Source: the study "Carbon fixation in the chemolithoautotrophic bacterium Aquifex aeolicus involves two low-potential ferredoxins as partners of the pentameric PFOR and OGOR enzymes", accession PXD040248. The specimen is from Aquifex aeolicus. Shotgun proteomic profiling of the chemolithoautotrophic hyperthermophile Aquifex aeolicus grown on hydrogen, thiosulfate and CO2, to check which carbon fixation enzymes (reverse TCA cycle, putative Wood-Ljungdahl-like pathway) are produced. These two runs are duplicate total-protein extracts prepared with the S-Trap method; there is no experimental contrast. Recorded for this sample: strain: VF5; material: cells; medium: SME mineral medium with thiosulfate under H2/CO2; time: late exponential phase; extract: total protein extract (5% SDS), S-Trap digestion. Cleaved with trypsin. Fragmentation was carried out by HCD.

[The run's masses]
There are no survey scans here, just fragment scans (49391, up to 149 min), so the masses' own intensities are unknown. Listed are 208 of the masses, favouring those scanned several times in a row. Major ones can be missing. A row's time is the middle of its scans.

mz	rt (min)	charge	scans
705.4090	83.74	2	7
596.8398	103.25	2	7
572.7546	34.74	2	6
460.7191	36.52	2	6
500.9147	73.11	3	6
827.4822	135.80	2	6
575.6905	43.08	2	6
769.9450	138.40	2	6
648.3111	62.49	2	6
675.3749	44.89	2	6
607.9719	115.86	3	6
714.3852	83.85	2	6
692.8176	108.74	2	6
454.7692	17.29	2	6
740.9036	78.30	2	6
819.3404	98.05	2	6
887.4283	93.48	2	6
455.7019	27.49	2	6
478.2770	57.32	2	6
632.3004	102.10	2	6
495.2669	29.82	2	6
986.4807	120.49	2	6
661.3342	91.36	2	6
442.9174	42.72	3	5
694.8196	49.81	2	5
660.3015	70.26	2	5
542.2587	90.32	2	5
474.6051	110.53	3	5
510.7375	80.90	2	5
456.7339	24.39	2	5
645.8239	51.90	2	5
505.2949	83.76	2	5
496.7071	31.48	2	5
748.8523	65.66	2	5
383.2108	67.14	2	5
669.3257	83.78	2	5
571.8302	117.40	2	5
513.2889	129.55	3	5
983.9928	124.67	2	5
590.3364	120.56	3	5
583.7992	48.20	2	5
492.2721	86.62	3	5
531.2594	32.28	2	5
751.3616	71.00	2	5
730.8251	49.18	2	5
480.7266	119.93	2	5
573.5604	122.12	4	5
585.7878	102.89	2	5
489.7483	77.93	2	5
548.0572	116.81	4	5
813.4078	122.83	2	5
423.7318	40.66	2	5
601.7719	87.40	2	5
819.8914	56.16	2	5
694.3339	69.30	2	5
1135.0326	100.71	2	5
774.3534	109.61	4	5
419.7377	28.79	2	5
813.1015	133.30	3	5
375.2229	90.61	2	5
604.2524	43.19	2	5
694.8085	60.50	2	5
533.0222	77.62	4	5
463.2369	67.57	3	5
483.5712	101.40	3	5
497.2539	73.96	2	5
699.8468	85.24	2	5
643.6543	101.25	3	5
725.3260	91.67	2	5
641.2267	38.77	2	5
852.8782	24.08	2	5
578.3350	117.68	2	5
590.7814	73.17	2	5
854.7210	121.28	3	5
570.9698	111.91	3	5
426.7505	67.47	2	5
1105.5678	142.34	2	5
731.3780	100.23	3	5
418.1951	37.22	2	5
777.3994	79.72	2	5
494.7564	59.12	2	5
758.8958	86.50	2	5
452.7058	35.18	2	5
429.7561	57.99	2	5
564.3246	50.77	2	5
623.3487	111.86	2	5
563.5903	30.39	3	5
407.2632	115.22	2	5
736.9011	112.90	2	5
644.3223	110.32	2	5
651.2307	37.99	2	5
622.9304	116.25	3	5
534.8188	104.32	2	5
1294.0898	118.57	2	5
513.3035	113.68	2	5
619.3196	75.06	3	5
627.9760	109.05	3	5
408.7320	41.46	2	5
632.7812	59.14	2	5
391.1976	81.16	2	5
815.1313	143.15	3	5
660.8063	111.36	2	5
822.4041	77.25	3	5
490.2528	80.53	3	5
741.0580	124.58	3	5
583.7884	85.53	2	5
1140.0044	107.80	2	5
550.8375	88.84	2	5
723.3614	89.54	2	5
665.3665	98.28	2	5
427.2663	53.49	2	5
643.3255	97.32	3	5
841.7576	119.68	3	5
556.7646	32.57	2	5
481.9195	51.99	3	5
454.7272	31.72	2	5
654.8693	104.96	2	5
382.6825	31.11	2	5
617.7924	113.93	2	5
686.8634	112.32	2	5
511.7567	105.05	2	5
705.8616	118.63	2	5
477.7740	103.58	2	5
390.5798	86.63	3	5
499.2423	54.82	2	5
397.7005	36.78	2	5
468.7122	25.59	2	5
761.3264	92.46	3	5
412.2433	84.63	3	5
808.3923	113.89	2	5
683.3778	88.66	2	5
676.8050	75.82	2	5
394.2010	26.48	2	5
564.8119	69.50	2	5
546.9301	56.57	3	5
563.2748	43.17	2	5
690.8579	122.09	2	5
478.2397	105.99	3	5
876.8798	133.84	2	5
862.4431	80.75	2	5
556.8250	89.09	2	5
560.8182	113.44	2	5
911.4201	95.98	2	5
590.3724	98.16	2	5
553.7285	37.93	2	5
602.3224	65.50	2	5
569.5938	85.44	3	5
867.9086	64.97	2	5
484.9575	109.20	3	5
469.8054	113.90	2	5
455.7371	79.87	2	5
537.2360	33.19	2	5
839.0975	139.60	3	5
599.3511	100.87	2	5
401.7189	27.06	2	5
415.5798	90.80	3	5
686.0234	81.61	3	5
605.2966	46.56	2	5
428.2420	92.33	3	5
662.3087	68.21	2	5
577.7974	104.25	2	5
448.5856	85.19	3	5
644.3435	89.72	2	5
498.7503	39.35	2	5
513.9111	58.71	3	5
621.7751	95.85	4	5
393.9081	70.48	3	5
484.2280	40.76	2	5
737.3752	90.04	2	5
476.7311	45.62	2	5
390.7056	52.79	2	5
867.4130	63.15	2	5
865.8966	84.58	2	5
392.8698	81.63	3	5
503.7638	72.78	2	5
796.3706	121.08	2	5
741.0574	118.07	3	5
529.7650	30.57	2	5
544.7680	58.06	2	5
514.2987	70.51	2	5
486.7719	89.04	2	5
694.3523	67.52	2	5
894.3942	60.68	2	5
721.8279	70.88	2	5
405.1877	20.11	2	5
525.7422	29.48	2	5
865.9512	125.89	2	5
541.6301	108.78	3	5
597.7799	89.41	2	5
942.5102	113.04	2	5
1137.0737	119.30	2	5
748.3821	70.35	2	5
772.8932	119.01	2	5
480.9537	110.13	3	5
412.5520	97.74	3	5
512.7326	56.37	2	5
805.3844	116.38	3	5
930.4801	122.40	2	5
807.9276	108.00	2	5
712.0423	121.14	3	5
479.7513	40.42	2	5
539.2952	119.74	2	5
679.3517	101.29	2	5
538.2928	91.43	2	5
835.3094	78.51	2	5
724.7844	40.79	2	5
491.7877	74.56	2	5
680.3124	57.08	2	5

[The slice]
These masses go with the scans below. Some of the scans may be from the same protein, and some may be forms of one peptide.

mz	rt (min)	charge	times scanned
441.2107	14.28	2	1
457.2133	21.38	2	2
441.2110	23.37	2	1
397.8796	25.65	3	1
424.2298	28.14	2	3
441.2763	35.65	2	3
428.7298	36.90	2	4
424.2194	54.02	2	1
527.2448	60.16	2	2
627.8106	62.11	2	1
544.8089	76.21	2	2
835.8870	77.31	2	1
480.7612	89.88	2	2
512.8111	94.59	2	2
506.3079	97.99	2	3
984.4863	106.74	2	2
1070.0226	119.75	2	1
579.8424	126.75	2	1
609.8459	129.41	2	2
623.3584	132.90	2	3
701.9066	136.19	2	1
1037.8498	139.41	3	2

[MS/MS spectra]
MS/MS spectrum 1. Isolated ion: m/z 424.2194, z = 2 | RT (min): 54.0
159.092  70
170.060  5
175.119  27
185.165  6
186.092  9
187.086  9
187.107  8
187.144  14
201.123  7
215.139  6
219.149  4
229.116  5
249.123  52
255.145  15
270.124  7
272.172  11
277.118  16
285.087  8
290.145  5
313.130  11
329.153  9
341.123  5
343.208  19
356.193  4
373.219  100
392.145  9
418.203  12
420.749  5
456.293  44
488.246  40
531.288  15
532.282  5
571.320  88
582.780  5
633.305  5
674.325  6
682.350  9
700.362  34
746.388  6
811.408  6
First choice: FEDIAPR
Match confidence: near certain
Alternatives: -
Source protein: Large ribosomal subunit protein bL17 (rplQ, O66482)
Ions assigned:
y5 571.320
a2 249.123
y4 456.293
y6 700.362
y1 175.119
y3 343.208
b2 277.118
y2-NH3 255.145
y2 272.172
b3 392.145
y6-H2O 682.350
int(DI-CO) 201.123
int(DI) 229.116

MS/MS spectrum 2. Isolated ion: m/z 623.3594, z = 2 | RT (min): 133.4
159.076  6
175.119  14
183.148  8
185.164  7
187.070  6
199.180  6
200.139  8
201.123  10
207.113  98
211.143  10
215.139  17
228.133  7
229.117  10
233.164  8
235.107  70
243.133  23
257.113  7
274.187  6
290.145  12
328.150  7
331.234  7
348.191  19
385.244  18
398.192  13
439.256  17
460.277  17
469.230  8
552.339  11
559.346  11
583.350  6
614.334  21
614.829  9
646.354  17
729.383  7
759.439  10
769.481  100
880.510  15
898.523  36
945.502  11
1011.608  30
First choice: SFIEPLVELAK
Match confidence: near certain
Alternatives: -
Source protein: Large ribosomal subunit protein bL17 (rplQ, O66482)
Ions assigned:
y7 769.481
a2 207.113
b2 235.107
y8 898.523
y9 1011.608
int(IE) 243.133
b3 348.191
y7^2 385.244
int(EPLV) 439.256
int(IE-CO) 215.139
y4 460.277
y8-H2O 880.510
y5 559.346
int(PLVEL) 552.339
int(VE) 229.117
int(PL) 211.143
y2-NH3 201.123
y2-H2O 200.139
int(PL-CO) 183.148
y3 331.234

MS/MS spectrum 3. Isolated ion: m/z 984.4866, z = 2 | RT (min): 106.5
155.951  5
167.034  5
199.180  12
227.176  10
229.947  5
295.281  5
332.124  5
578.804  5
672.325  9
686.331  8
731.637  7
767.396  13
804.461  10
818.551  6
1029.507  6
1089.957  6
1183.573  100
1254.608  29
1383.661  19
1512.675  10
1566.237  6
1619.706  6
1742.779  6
First choice: LLAGTEEAPGETIYYQGR
Match confidence: very likely
Alternatives: -
Source protein: Inosine-5'-monophosphate dehydrogenase (guaB, O67820)
Ions assigned:
y10 1183.573
y11 1254.608
y12 1383.661
b8-H2O 767.396
a2 199.180
y13 1512.675
b2 227.176
y5 686.331
y8 1029.507

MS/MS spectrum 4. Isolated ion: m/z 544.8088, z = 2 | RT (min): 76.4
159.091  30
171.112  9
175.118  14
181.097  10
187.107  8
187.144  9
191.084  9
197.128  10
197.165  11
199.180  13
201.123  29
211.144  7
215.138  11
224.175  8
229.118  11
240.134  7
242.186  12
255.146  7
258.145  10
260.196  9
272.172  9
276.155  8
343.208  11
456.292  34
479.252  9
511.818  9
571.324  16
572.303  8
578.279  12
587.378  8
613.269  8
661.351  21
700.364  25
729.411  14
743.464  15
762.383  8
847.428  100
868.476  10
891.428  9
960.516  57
Compared with scan 1, this peptide measures about 241.18 Da heavier. Shared peaks include scan 1's y1, y2, y3, y4, y5 and y6.
First choice: KLFEDIAPR
Match confidence: near certain
Alternatives: -
Source protein: Large ribosomal subunit protein bL17 (rplQ, O66482)
Ions assigned:
y7 847.428
y8 960.516
y4 456.292
int(DI-CO) 201.123
y6 700.364
y5 571.324
y1 175.118
b2 242.186
int(DI) 229.118
y3 343.208
y2 272.172
b2-H2O 224.175
y2-NH3 255.146

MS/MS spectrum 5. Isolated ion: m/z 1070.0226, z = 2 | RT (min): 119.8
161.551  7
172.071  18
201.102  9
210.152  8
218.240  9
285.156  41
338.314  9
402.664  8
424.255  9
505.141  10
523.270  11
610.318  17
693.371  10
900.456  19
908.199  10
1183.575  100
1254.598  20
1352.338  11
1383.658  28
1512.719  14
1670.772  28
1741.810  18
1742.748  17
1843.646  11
Against scan 3, the neutral mass is about 171.07 Da heavier. Recurring here: that scan's y10, y11 and y12.
First choice: GNLLAGTEEAPGETIYYQGR
Match confidence: near certain
Alternatives: -
Source protein: Inosine-5'-monophosphate dehydrogenase (guaB, O67820)
Ions assigned:
y10 1183.575
b3 285.156
y12 1383.658
y15 1670.772
y11 1254.598
y7 900.456
y16 1741.810
b2 172.071
b7-NH3 610.318
y13 1512.719
y4 523.270

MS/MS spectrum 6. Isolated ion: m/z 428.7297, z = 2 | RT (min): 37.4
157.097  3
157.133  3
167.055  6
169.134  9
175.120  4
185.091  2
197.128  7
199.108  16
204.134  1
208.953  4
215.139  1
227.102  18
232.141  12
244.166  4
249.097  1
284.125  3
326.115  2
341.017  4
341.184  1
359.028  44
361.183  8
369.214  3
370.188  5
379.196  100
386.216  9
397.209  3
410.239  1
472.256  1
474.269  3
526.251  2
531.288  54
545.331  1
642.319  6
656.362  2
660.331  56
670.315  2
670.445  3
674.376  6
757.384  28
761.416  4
First choice: VPEGIEGR
Match confidence: near certain
Alternatives: -
Source protein: Inosine-5'-monophosphate dehydrogenase (guaB, O67820)
Ions assigned:
y7^2 379.196
y6 660.331
y5 531.288
y7 757.384
int(PE) 227.102
int(PE-CO) 199.108
y2 232.141
a2 169.134
y3 361.183
b2 197.128
y6-H2O 642.319
y7-H2O^2 370.188
y1 175.120
int(PEG) 284.125
y4 474.269
int(PEGI) 397.209
int(PEGIE) 526.251

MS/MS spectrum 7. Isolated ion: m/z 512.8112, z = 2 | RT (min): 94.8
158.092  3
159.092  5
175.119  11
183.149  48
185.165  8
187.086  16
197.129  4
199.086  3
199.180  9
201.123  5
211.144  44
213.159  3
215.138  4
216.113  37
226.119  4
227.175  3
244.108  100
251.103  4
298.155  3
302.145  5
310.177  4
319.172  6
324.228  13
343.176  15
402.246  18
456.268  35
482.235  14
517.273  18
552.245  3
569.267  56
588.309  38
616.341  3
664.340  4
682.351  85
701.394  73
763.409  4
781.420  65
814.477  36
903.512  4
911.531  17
First choice: IPIIADGGIR
Match confidence: near certain
Alternatives: -
Source protein: Inosine-5'-monophosphate dehydrogenase (guaB, O67820)
Ions assigned:
y7 701.394
a2 183.149
b2 211.144
y6 588.309
y8 814.477
y9^2 456.268
y4 402.246
y5 517.273
y9 911.531
b3 324.228
y1 175.119
int(II-CO) 199.180
y1-NH3 158.092
int(II) 227.175

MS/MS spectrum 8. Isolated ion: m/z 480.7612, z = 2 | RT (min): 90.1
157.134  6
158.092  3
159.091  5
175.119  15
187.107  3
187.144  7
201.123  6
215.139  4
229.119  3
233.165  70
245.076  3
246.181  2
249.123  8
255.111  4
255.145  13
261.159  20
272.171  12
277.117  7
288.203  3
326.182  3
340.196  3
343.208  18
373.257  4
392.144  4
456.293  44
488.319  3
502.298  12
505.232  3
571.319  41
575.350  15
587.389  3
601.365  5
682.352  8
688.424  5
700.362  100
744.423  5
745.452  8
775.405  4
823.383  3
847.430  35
Relative to scan 1, this peptide measures about 113.08 Da heavier. Shared peaks include scan 1's y1, y2, y3, y4, y5 and y6. Shifted by that mass: scan 1's b3 to 505.232 (b4 here).
First choice: LFEDIAPR
Match confidence: near certain
Alternatives: -
Source protein: Large ribosomal subunit protein bL17 (rplQ, O66482)
Ions assigned:
y6 700.362
a2 233.165
y4 456.293
y5 571.319
y7 847.430
b2 261.159
y3 343.208
y1 175.119
y2-NH3 255.145
y2 272.171
y6-H2O 682.352
int(FE-CO) 249.123
int(FE) 277.117
int(DI-CO) 201.123
int(FED) 392.144
y3-NH3 326.182
int(DI) 229.119
b4 505.232
int(ED) 245.076
y1-NH3 158.092

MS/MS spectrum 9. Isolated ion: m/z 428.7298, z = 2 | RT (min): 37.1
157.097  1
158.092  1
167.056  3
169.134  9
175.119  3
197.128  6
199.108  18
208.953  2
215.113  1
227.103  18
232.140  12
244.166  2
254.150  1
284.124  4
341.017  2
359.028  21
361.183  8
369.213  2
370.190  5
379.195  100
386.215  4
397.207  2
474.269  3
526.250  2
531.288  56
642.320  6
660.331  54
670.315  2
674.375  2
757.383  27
The same precursor as scan 6 and at about the same time. Shared peaks include scan 6's y1, y2, y3, y4, y5, y6, y7 and y7^2.
First choice: VPEGIEGR
Match confidence: near certain
Alternatives: -
Source protein: Inosine-5'-monophosphate dehydrogenase (guaB, O67820)
Ions assigned:
y7^2 379.195
y5 531.288
y6 660.331
y7 757.383
int(PE) 227.103
int(PE-CO) 199.108
y2 232.140
a2 169.134
y3 361.183
y6-H2O 642.320
b2 197.128
y7-H2O^2 370.190
int(PEG) 284.124
y1 175.119
y4 474.269
int(PEGIE) 526.250
int(PEGI) 397.207
y2-NH3 215.113
y1-NH3 158.092

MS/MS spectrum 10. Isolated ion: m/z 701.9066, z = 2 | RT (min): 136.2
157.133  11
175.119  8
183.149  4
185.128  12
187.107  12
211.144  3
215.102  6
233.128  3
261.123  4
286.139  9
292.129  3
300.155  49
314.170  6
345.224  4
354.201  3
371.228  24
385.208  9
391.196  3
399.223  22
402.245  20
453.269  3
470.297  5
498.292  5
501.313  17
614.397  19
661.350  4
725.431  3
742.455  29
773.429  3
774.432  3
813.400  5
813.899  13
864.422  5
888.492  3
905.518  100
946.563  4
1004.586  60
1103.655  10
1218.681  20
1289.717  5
First choice: LADVVYQLVGGLR
Match confidence: near certain
Alternatives: -
Source protein: Inosine-5'-monophosphate dehydrogenase (guaB, O67820)
Ions assigned:
y8 905.518
y9 1004.586
b3 300.155
y7 742.455
a4 371.228
b4 399.223
y11 1218.681
y4 402.245
y6 614.397
y5 501.313
b2 185.128
int(DV-CO) 187.107
a2 157.133
y10 1103.655
int(ADV) 286.139
int(ADVV) 385.208
y1 175.119
int(DV) 215.102
int(DVV) 314.170
b5 498.292
y12 1289.717
a5 470.297
y3 345.224
b6 661.350
y7-NH3 725.431
int(YQ) 292.129
int(VYQ) 391.196
y8-NH3 888.492

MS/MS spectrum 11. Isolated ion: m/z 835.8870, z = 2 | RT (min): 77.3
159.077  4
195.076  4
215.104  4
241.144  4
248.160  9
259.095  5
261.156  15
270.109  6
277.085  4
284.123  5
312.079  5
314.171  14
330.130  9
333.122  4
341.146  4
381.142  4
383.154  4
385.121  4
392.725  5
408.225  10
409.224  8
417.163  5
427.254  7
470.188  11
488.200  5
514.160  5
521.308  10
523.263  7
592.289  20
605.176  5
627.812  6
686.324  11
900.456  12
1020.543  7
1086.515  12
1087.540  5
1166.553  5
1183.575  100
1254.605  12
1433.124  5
Compared with scan 3, this peptide measures about 297.20 Da lighter. Shared peaks include scan 3's y5, y10 and y11.
First choice: GTEEAPGETIYYQGR
Match confidence: near certain
Alternatives: -
Source protein: Inosine-5'-monophosphate dehydrogenase (guaB, O67820)
Ions assigned:
y10 1183.575
y10^2 592.289
y11 1254.605
y9 1086.515
y7 900.456
b5-H2O 470.188
y5 686.324
int(EEA) 330.130
y4 523.263
y11^2 627.812
b3-H2O 270.109
b4 417.163
y10-NH3 1166.553
b5 488.200
int(EE) 259.095
int(PGE) 284.123
b2 159.077

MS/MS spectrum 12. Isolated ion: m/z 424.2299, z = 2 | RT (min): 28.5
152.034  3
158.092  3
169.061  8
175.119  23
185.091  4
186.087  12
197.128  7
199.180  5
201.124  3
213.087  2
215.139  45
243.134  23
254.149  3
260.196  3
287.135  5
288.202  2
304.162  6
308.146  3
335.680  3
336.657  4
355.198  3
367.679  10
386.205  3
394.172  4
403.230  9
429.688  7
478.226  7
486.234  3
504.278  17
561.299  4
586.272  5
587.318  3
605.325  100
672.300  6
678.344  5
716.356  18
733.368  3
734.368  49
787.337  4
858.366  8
First choice: IETTVER
Match confidence: near certain
Alternatives: -
Source protein: Large ribosomal subunit protein bL17 (rplQ, O66482)
Ions assigned:
y5 605.325
y6 734.368
a2 215.139
b2 243.134
y1 175.119
y6-H2O 716.356
y4 504.278
y3 403.230
y2 304.162
y2-NH3 287.135
y1-NH3 158.092
y5-H2O 587.318
int(TV) 201.124
y3-NH3 386.205

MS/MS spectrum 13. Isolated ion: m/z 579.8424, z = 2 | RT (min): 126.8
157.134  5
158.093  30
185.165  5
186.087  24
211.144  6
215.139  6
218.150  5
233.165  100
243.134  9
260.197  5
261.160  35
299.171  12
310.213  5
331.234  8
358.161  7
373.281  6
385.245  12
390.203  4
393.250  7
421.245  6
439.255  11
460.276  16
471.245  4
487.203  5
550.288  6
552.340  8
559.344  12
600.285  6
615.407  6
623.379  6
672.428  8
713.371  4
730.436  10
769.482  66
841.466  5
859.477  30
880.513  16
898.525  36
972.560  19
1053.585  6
Relative to scan 2, the neutral mass is about 87.03 Da lighter. The peaks in common include scan 2's y3, y4, y5, y7, y7^2 and y8. Moved by the same mass: that scan's b3 to 261.160 (b2 here).
First choice: FIEPLVELAK
Match confidence: near certain
Alternatives: -
Source protein: Large ribosomal subunit protein bL17 (rplQ, O66482)
Ions assigned:
a2 233.165
y7 769.482
y8 898.525
b2 261.160
y8-H2O 880.513
y4 460.276
y5 559.344
y7^2 385.245
int(EPLV) 439.255
int(IE) 243.134
int(PLVEL) 552.340
y3 331.234
y6 672.428
int(PLVELA) 623.379
int(PL) 211.144
int(IE-CO) 215.139
int(PLV) 310.213
y2 218.150
b3 390.203

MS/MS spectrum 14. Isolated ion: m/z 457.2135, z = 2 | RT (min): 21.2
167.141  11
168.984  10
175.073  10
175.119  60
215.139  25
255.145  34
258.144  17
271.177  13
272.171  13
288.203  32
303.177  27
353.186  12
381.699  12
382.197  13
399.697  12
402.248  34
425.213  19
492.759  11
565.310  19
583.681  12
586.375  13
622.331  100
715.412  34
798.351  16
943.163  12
First choice: SGM(ox)GYVGAR
Match confidence: near certain
Alternatives: -
Source protein: Inosine-5'-monophosphate dehydrogenase (guaB, O67820)
Ions assigned:
y6 622.331
y1 175.119
y4 402.248
y3 303.177
y5 565.310
p-CH4SO^2 425.213

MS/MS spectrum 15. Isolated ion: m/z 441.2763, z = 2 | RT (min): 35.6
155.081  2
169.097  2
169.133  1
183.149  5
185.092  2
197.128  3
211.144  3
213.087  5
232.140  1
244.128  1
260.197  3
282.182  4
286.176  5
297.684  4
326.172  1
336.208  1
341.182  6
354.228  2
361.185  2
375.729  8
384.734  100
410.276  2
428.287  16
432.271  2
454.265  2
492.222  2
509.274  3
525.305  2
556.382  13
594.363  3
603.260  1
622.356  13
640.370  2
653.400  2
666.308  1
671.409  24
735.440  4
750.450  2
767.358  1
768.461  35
First choice: LPDKPAIK
Match confidence: near certain
Alternatives: -
Source protein: Large ribosomal subunit protein bL17 (rplQ, O66482)
Ions assigned:
y7^2 384.734
y7 768.461
y6 671.409
y4 428.287
b6 622.356
y5 556.382
y7-H2O^2 375.729
int(PDK) 341.182
a2 183.149
int(PD) 213.087
b7 735.440
int(PAI) 282.182
b2 211.144
y2 260.197
int(PDKPA) 509.274
a6 594.363
y4-H2O 410.276
int(PA) 169.097
b4 454.265
p-H2O^2 432.271
int(PD-CO) 185.092
y6-H2O 653.400
y7-H2O 750.450
int(DK) 244.128
b3 326.172
y6^2 336.208

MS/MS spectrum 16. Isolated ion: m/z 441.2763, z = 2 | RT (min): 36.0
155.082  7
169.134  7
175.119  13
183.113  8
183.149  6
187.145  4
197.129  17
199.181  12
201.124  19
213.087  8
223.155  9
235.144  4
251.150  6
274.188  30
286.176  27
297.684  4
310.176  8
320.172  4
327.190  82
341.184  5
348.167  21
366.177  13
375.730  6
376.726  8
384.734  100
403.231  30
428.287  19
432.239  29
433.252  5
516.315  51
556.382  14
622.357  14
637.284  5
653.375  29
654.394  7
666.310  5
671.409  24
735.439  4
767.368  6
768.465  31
Same precursor as scan 15 and at about the same time. Shared peaks include that scan's b6, b7, y4, y5, y6, y7 and y7^2.
First choice: LPDKPAIK
Match confidence: near certain
Alternatives: -
Source protein: Large ribosomal subunit protein bL17 (rplQ, O66482)
Ions assigned:
y7^2 384.734
y7 768.465
y6 671.409
y4 428.287
y5 556.382
b6 622.357
a2 183.149
y7-H2O^2 375.730
int(PDK) 341.184
b7 735.439
Likely also present: EVHIEVR, 2+, precursor 441.25. Ions: y1 175.119, y2 274.188, b3 366.177, y3 403.231, y4 516.315, y5 653.375

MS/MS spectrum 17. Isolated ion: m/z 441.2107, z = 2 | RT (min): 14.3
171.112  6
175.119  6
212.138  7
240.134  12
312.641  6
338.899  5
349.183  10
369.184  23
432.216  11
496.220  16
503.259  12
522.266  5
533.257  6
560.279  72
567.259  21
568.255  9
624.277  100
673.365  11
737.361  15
First choice: GSLGAM(ox)SSR
Match confidence: near certain
Alternatives: -
Source protein: Inosine-5'-monophosphate dehydrogenase (guaB, O67820)
Ions assigned:
y6 624.277
y6-CH4SO 560.279
y7^2 369.184
y5 567.259
y4 496.220
y7 737.361
y5-CH4SO 503.259
b3-H2O 240.134
y7-CH4SO 673.365
y3 349.183
int(LG) 171.112
y6^2 312.641
y1 175.119

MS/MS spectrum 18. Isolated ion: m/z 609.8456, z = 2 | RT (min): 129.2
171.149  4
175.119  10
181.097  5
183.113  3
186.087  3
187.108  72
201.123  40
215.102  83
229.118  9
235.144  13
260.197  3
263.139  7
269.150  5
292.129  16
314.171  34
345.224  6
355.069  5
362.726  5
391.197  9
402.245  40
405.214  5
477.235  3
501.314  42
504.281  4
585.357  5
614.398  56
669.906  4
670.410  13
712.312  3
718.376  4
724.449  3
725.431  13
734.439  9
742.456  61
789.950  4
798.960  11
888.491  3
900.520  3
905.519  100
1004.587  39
Relative to scan 10, this peptide measures about 184.12 Da lighter. Recurring here: that scan's y1, y3, y4, y5, y6, y7, y8 and y9. Shifted by that mass: that scan's b4 to 215.102 (b2 here), b5 to 314.171 (b3 here), b6 to 477.235 (b4 here).
First choice: DVVYQLVGGLR
Match confidence: near certain
Alternatives: -
Source protein: Inosine-5'-monophosphate dehydrogenase (guaB, O67820)
Ions assigned:
y8 905.519
b2 215.102
a2 187.108
y7 742.456
y6 614.398
y5 501.314
y4 402.245
y9 1004.587
b3 314.171
int(YQ) 292.129
int(VY-CO) 235.144
y7-NH3 725.431
y1 175.119
int(VYQ) 391.197
int(VY) 263.139
y3 345.224
int(YQL) 405.214
int(VYQL) 504.281
b6 718.376
b4 477.235
y8-NH3 888.491

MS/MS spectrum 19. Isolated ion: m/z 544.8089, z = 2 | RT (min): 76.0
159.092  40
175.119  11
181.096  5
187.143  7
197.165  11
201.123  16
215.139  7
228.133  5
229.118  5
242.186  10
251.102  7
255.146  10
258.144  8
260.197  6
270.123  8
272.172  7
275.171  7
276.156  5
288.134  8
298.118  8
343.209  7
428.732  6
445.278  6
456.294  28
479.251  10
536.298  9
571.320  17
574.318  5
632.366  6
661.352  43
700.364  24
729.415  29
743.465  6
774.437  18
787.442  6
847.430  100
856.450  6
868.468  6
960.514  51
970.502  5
Same precursor as scan 4 and at about the same time. Shared peaks include scan 4's y1, y2, y3, y4, y5, y6, y7 and y8.
First choice: KLFEDIAPR
Match confidence: near certain
Alternatives: -
Source protein: Large ribosomal subunit protein bL17 (rplQ, O66482)
Ions assigned:
y7 847.430
y8 960.514
y4 456.294
y6 700.364
y5 571.320
int(DI-CO) 201.123
y1 175.119
y2-NH3 255.146
b2 242.186
p-NH3^2 536.298
y2 272.172
y3 343.209
int(DI) 229.118

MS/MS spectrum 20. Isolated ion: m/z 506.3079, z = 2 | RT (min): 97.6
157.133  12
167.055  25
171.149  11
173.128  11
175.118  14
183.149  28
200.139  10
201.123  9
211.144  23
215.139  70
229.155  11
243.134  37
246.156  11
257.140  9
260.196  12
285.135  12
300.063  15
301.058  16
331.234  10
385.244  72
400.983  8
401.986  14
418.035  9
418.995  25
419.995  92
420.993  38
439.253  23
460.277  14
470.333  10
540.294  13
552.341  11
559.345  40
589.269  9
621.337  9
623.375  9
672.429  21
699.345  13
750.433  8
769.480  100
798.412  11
Relative to scan 13, this peptide measures about 147.07 Da lighter. Recurring here: scan 13's y3, y4, y5, y6, y7 and y7^2. Moved by the same mass: scan 13's b3 to 243.134 (b2 here).
First choice: IEPLVELAK
Match confidence: near certain
Alternatives: -
Source protein: Large ribosomal subunit protein bL17 (rplQ, O66482)
Ions assigned:
y7 769.480
y7^2 385.244
a2 215.139
y5 559.345
b2 243.134
int(PL-CO) 183.149
int(PL) 211.144
int(EPLV) 439.253
y6 672.429
y4 460.277
b5 552.341
y2-H2O 200.139
y3 331.234
y2-NH3 201.123
int(PLVELA) 623.375

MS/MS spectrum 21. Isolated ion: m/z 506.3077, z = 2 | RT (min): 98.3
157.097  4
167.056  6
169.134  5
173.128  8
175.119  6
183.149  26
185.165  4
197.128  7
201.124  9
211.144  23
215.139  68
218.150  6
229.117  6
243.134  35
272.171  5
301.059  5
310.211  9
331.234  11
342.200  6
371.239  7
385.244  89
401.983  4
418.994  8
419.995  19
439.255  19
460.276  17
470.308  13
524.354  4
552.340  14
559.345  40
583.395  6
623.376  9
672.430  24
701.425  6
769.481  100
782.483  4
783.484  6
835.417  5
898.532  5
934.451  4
Same precursor as scan 20. Recurring here: that scan's b2, b5, y3, y4, y5, y6, y7 and y7^2.
First choice: IEPLVELAK
Match confidence: near certain
Alternatives: -
Source protein: Large ribosomal subunit protein bL17 (rplQ, O66482)
Ions assigned:
y7 769.481
y7^2 385.244
a2 215.139
y5 559.345
b2 243.134
int(PL-CO) 183.149
y6 672.430
int(PL) 211.144
int(EPLV) 439.255
y4 460.276
b5 552.340
y3 331.234
y2-NH3 201.124
int(PLV) 310.211
int(PLVELA) 623.376
y2 218.150
int(VE) 229.117
int(LVE) 342.200
y8 898.532

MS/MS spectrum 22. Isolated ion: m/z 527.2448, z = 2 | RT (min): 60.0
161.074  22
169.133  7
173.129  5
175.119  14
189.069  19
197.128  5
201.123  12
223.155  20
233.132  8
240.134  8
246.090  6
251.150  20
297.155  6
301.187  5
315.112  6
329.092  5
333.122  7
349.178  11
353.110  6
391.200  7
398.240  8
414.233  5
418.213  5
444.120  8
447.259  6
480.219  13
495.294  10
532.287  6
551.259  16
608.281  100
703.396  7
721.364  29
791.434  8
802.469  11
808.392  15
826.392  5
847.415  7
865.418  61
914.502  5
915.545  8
First choice: GMGSLGAMSSR
Match confidence: near certain
Alternatives: -
Source protein: Inosine-5'-monophosphate dehydrogenase (guaB, O67820)
Ions assigned:
y6 608.281
y9 865.418
y7 721.364
a2 161.074
b2 189.069
y5 551.259
y8 808.392
y1 175.119
y4 480.219
int(SL) 201.123
y9-H2O 847.415
b4 333.122
b3 246.090
b4-H2O 315.112
int(SL-CO) 173.129

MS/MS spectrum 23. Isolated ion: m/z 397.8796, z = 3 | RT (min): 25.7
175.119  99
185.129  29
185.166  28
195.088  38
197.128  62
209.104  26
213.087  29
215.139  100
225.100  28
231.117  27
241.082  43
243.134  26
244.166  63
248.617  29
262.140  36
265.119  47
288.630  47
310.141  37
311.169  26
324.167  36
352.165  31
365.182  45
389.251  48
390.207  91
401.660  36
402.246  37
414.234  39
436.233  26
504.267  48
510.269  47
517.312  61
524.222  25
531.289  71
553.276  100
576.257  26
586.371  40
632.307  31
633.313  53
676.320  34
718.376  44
First choice: SHVHDVQITR
Match confidence: near certain
Alternatives: -
Source protein: Inosine-5'-monophosphate dehydrogenase (guaB, O67820)
Ions assigned:
y1 175.119
y4 517.312
y3 389.251
b5^2 288.630
b3 324.167
int(VHD) 352.165
b2 225.100
b4^2 231.117
b5 576.257

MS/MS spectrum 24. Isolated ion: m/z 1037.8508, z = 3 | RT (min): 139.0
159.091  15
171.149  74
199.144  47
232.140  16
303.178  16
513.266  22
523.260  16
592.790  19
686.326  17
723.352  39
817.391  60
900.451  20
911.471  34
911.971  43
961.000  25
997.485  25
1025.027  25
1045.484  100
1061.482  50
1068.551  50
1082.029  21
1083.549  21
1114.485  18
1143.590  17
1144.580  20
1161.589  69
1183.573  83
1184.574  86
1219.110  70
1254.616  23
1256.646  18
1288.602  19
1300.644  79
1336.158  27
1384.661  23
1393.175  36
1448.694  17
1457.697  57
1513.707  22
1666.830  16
First choice: ALAAGASAVM(ox)LGNLLAGTEEAPGETIYYQGR picked at isotope +1
Match confidence: likely
Alternatives: ALAAGASAVM(ox)LGN(deam)LLAGTEEAPGETIYYQGR [long shot]
The 1 Da shift has two readings: isotope or deamidation.
Source protein: Inosine-5'-monophosphate dehydrogenase (guaB, O67820)
Ions assigned, assuming the first:
y10+i 1184.574
y10 1183.573
y11 1254.616
y7 900.451
b14 1256.646
b13 1143.590
y5 686.326
y4 523.260
y2 232.140

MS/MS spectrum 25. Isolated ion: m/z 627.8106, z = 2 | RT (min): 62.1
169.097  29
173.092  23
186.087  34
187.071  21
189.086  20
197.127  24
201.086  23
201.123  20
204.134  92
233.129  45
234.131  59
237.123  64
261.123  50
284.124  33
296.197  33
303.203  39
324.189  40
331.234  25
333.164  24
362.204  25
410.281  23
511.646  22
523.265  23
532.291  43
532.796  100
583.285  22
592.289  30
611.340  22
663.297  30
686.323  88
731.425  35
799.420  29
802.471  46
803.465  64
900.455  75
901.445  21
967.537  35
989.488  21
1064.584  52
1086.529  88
Against scan 11, the neutral mass is about 416.15 Da lighter. Shared peaks include scan 11's y4, y5, y7, y9 and y10^2.
First choice: APGETIYYQGR
Match confidence: near certain
Alternatives: -
Source protein: Inosine-5'-monophosphate dehydrogenase (guaB, O67820)
Ions assigned:
y9 1086.529
y5 686.323
y7 900.455
int(PGE) 284.124
y10^2 592.289
b2 169.097
y4 523.265
y10-H2O^2 583.285

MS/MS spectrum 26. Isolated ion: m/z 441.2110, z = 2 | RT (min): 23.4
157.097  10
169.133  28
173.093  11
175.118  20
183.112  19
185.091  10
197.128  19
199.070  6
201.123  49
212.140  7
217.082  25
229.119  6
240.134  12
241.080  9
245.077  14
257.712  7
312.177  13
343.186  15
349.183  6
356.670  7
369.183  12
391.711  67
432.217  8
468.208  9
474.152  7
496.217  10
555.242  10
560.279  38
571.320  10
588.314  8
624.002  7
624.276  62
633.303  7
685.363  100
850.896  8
Same precursor as scan 17, but 9 min later. Recurring here: that scan's y1, y3, y4, y6 and y7^2.
First choice: GSLGAM(ox)SSR
Match confidence: near certain
Alternatives: -
Source protein: Inosine-5'-monophosphate dehydrogenase (guaB, O67820)
Ions assigned:
y6 624.276
y6-CH4SO 560.279
y1 175.118
y7^2 369.183
b3-H2O 240.134
y4 496.217
y4-CH4SO 432.217
y3 349.183

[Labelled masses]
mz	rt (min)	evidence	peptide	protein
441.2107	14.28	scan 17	GSLGAM(ox)SSR	guaB
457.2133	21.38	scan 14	SGM(ox)GYVGAR	guaB
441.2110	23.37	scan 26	GSLGAM(ox)SSR	guaB
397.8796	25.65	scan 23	SHVHDVQITR	guaB
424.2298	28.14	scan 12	IETTVER	rplQ
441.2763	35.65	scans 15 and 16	LPDKPAIK	rplQ
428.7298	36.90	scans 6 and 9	VPEGIEGR	guaB
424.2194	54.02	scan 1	FEDIAPR	rplQ
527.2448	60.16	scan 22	GMGSLGAMSSR	guaB
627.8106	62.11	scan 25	APGETIYYQGR	guaB
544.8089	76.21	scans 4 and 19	KLFEDIAPR	rplQ
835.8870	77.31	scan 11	GTEEAPGETIYYQGR	guaB
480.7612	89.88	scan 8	LFEDIAPR	rplQ
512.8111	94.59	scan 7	IPIIADGGIR	guaB
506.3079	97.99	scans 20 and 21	IEPLVELAK	rplQ
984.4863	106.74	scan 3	LLAGTEEAPGETIYYQGR	guaB
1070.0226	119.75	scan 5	GNLLAGTEEAPGETIYYQGR	guaB
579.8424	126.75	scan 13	FIEPLVELAK	rplQ
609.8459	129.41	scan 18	DVVYQLVGGLR	guaB
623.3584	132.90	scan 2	SFIEPLVELAK	rplQ
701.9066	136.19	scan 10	LADVVYQLVGGLR	guaB
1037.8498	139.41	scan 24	ALAAGASAVM(ox)LGNLLAGTEEAPGETIYYQGR picked at isotope +1 (uncertain)	guaB

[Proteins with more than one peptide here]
- Scans 1, 2, 4, 8, 12, 13, 15, 16, 19, 20 and 21: 8 peptides of Large ribosomal subunit protein bL17 (rplQ, O66482). These scans cover residues 34-40, 46-56 and 70-86 of its 118 residues.
- Scans 3, 5, 6, 7, 9, 10, 11, 14, 17, 18, 22, 23, 24, 25 and 26: 13 peptides of Inosine-5'-monophosphate dehydrogenase (guaB, O67820). These scans cover residues 337-346, 354-384, 391-401, 416-423, 430-451 and 473-482 of its 490 residues.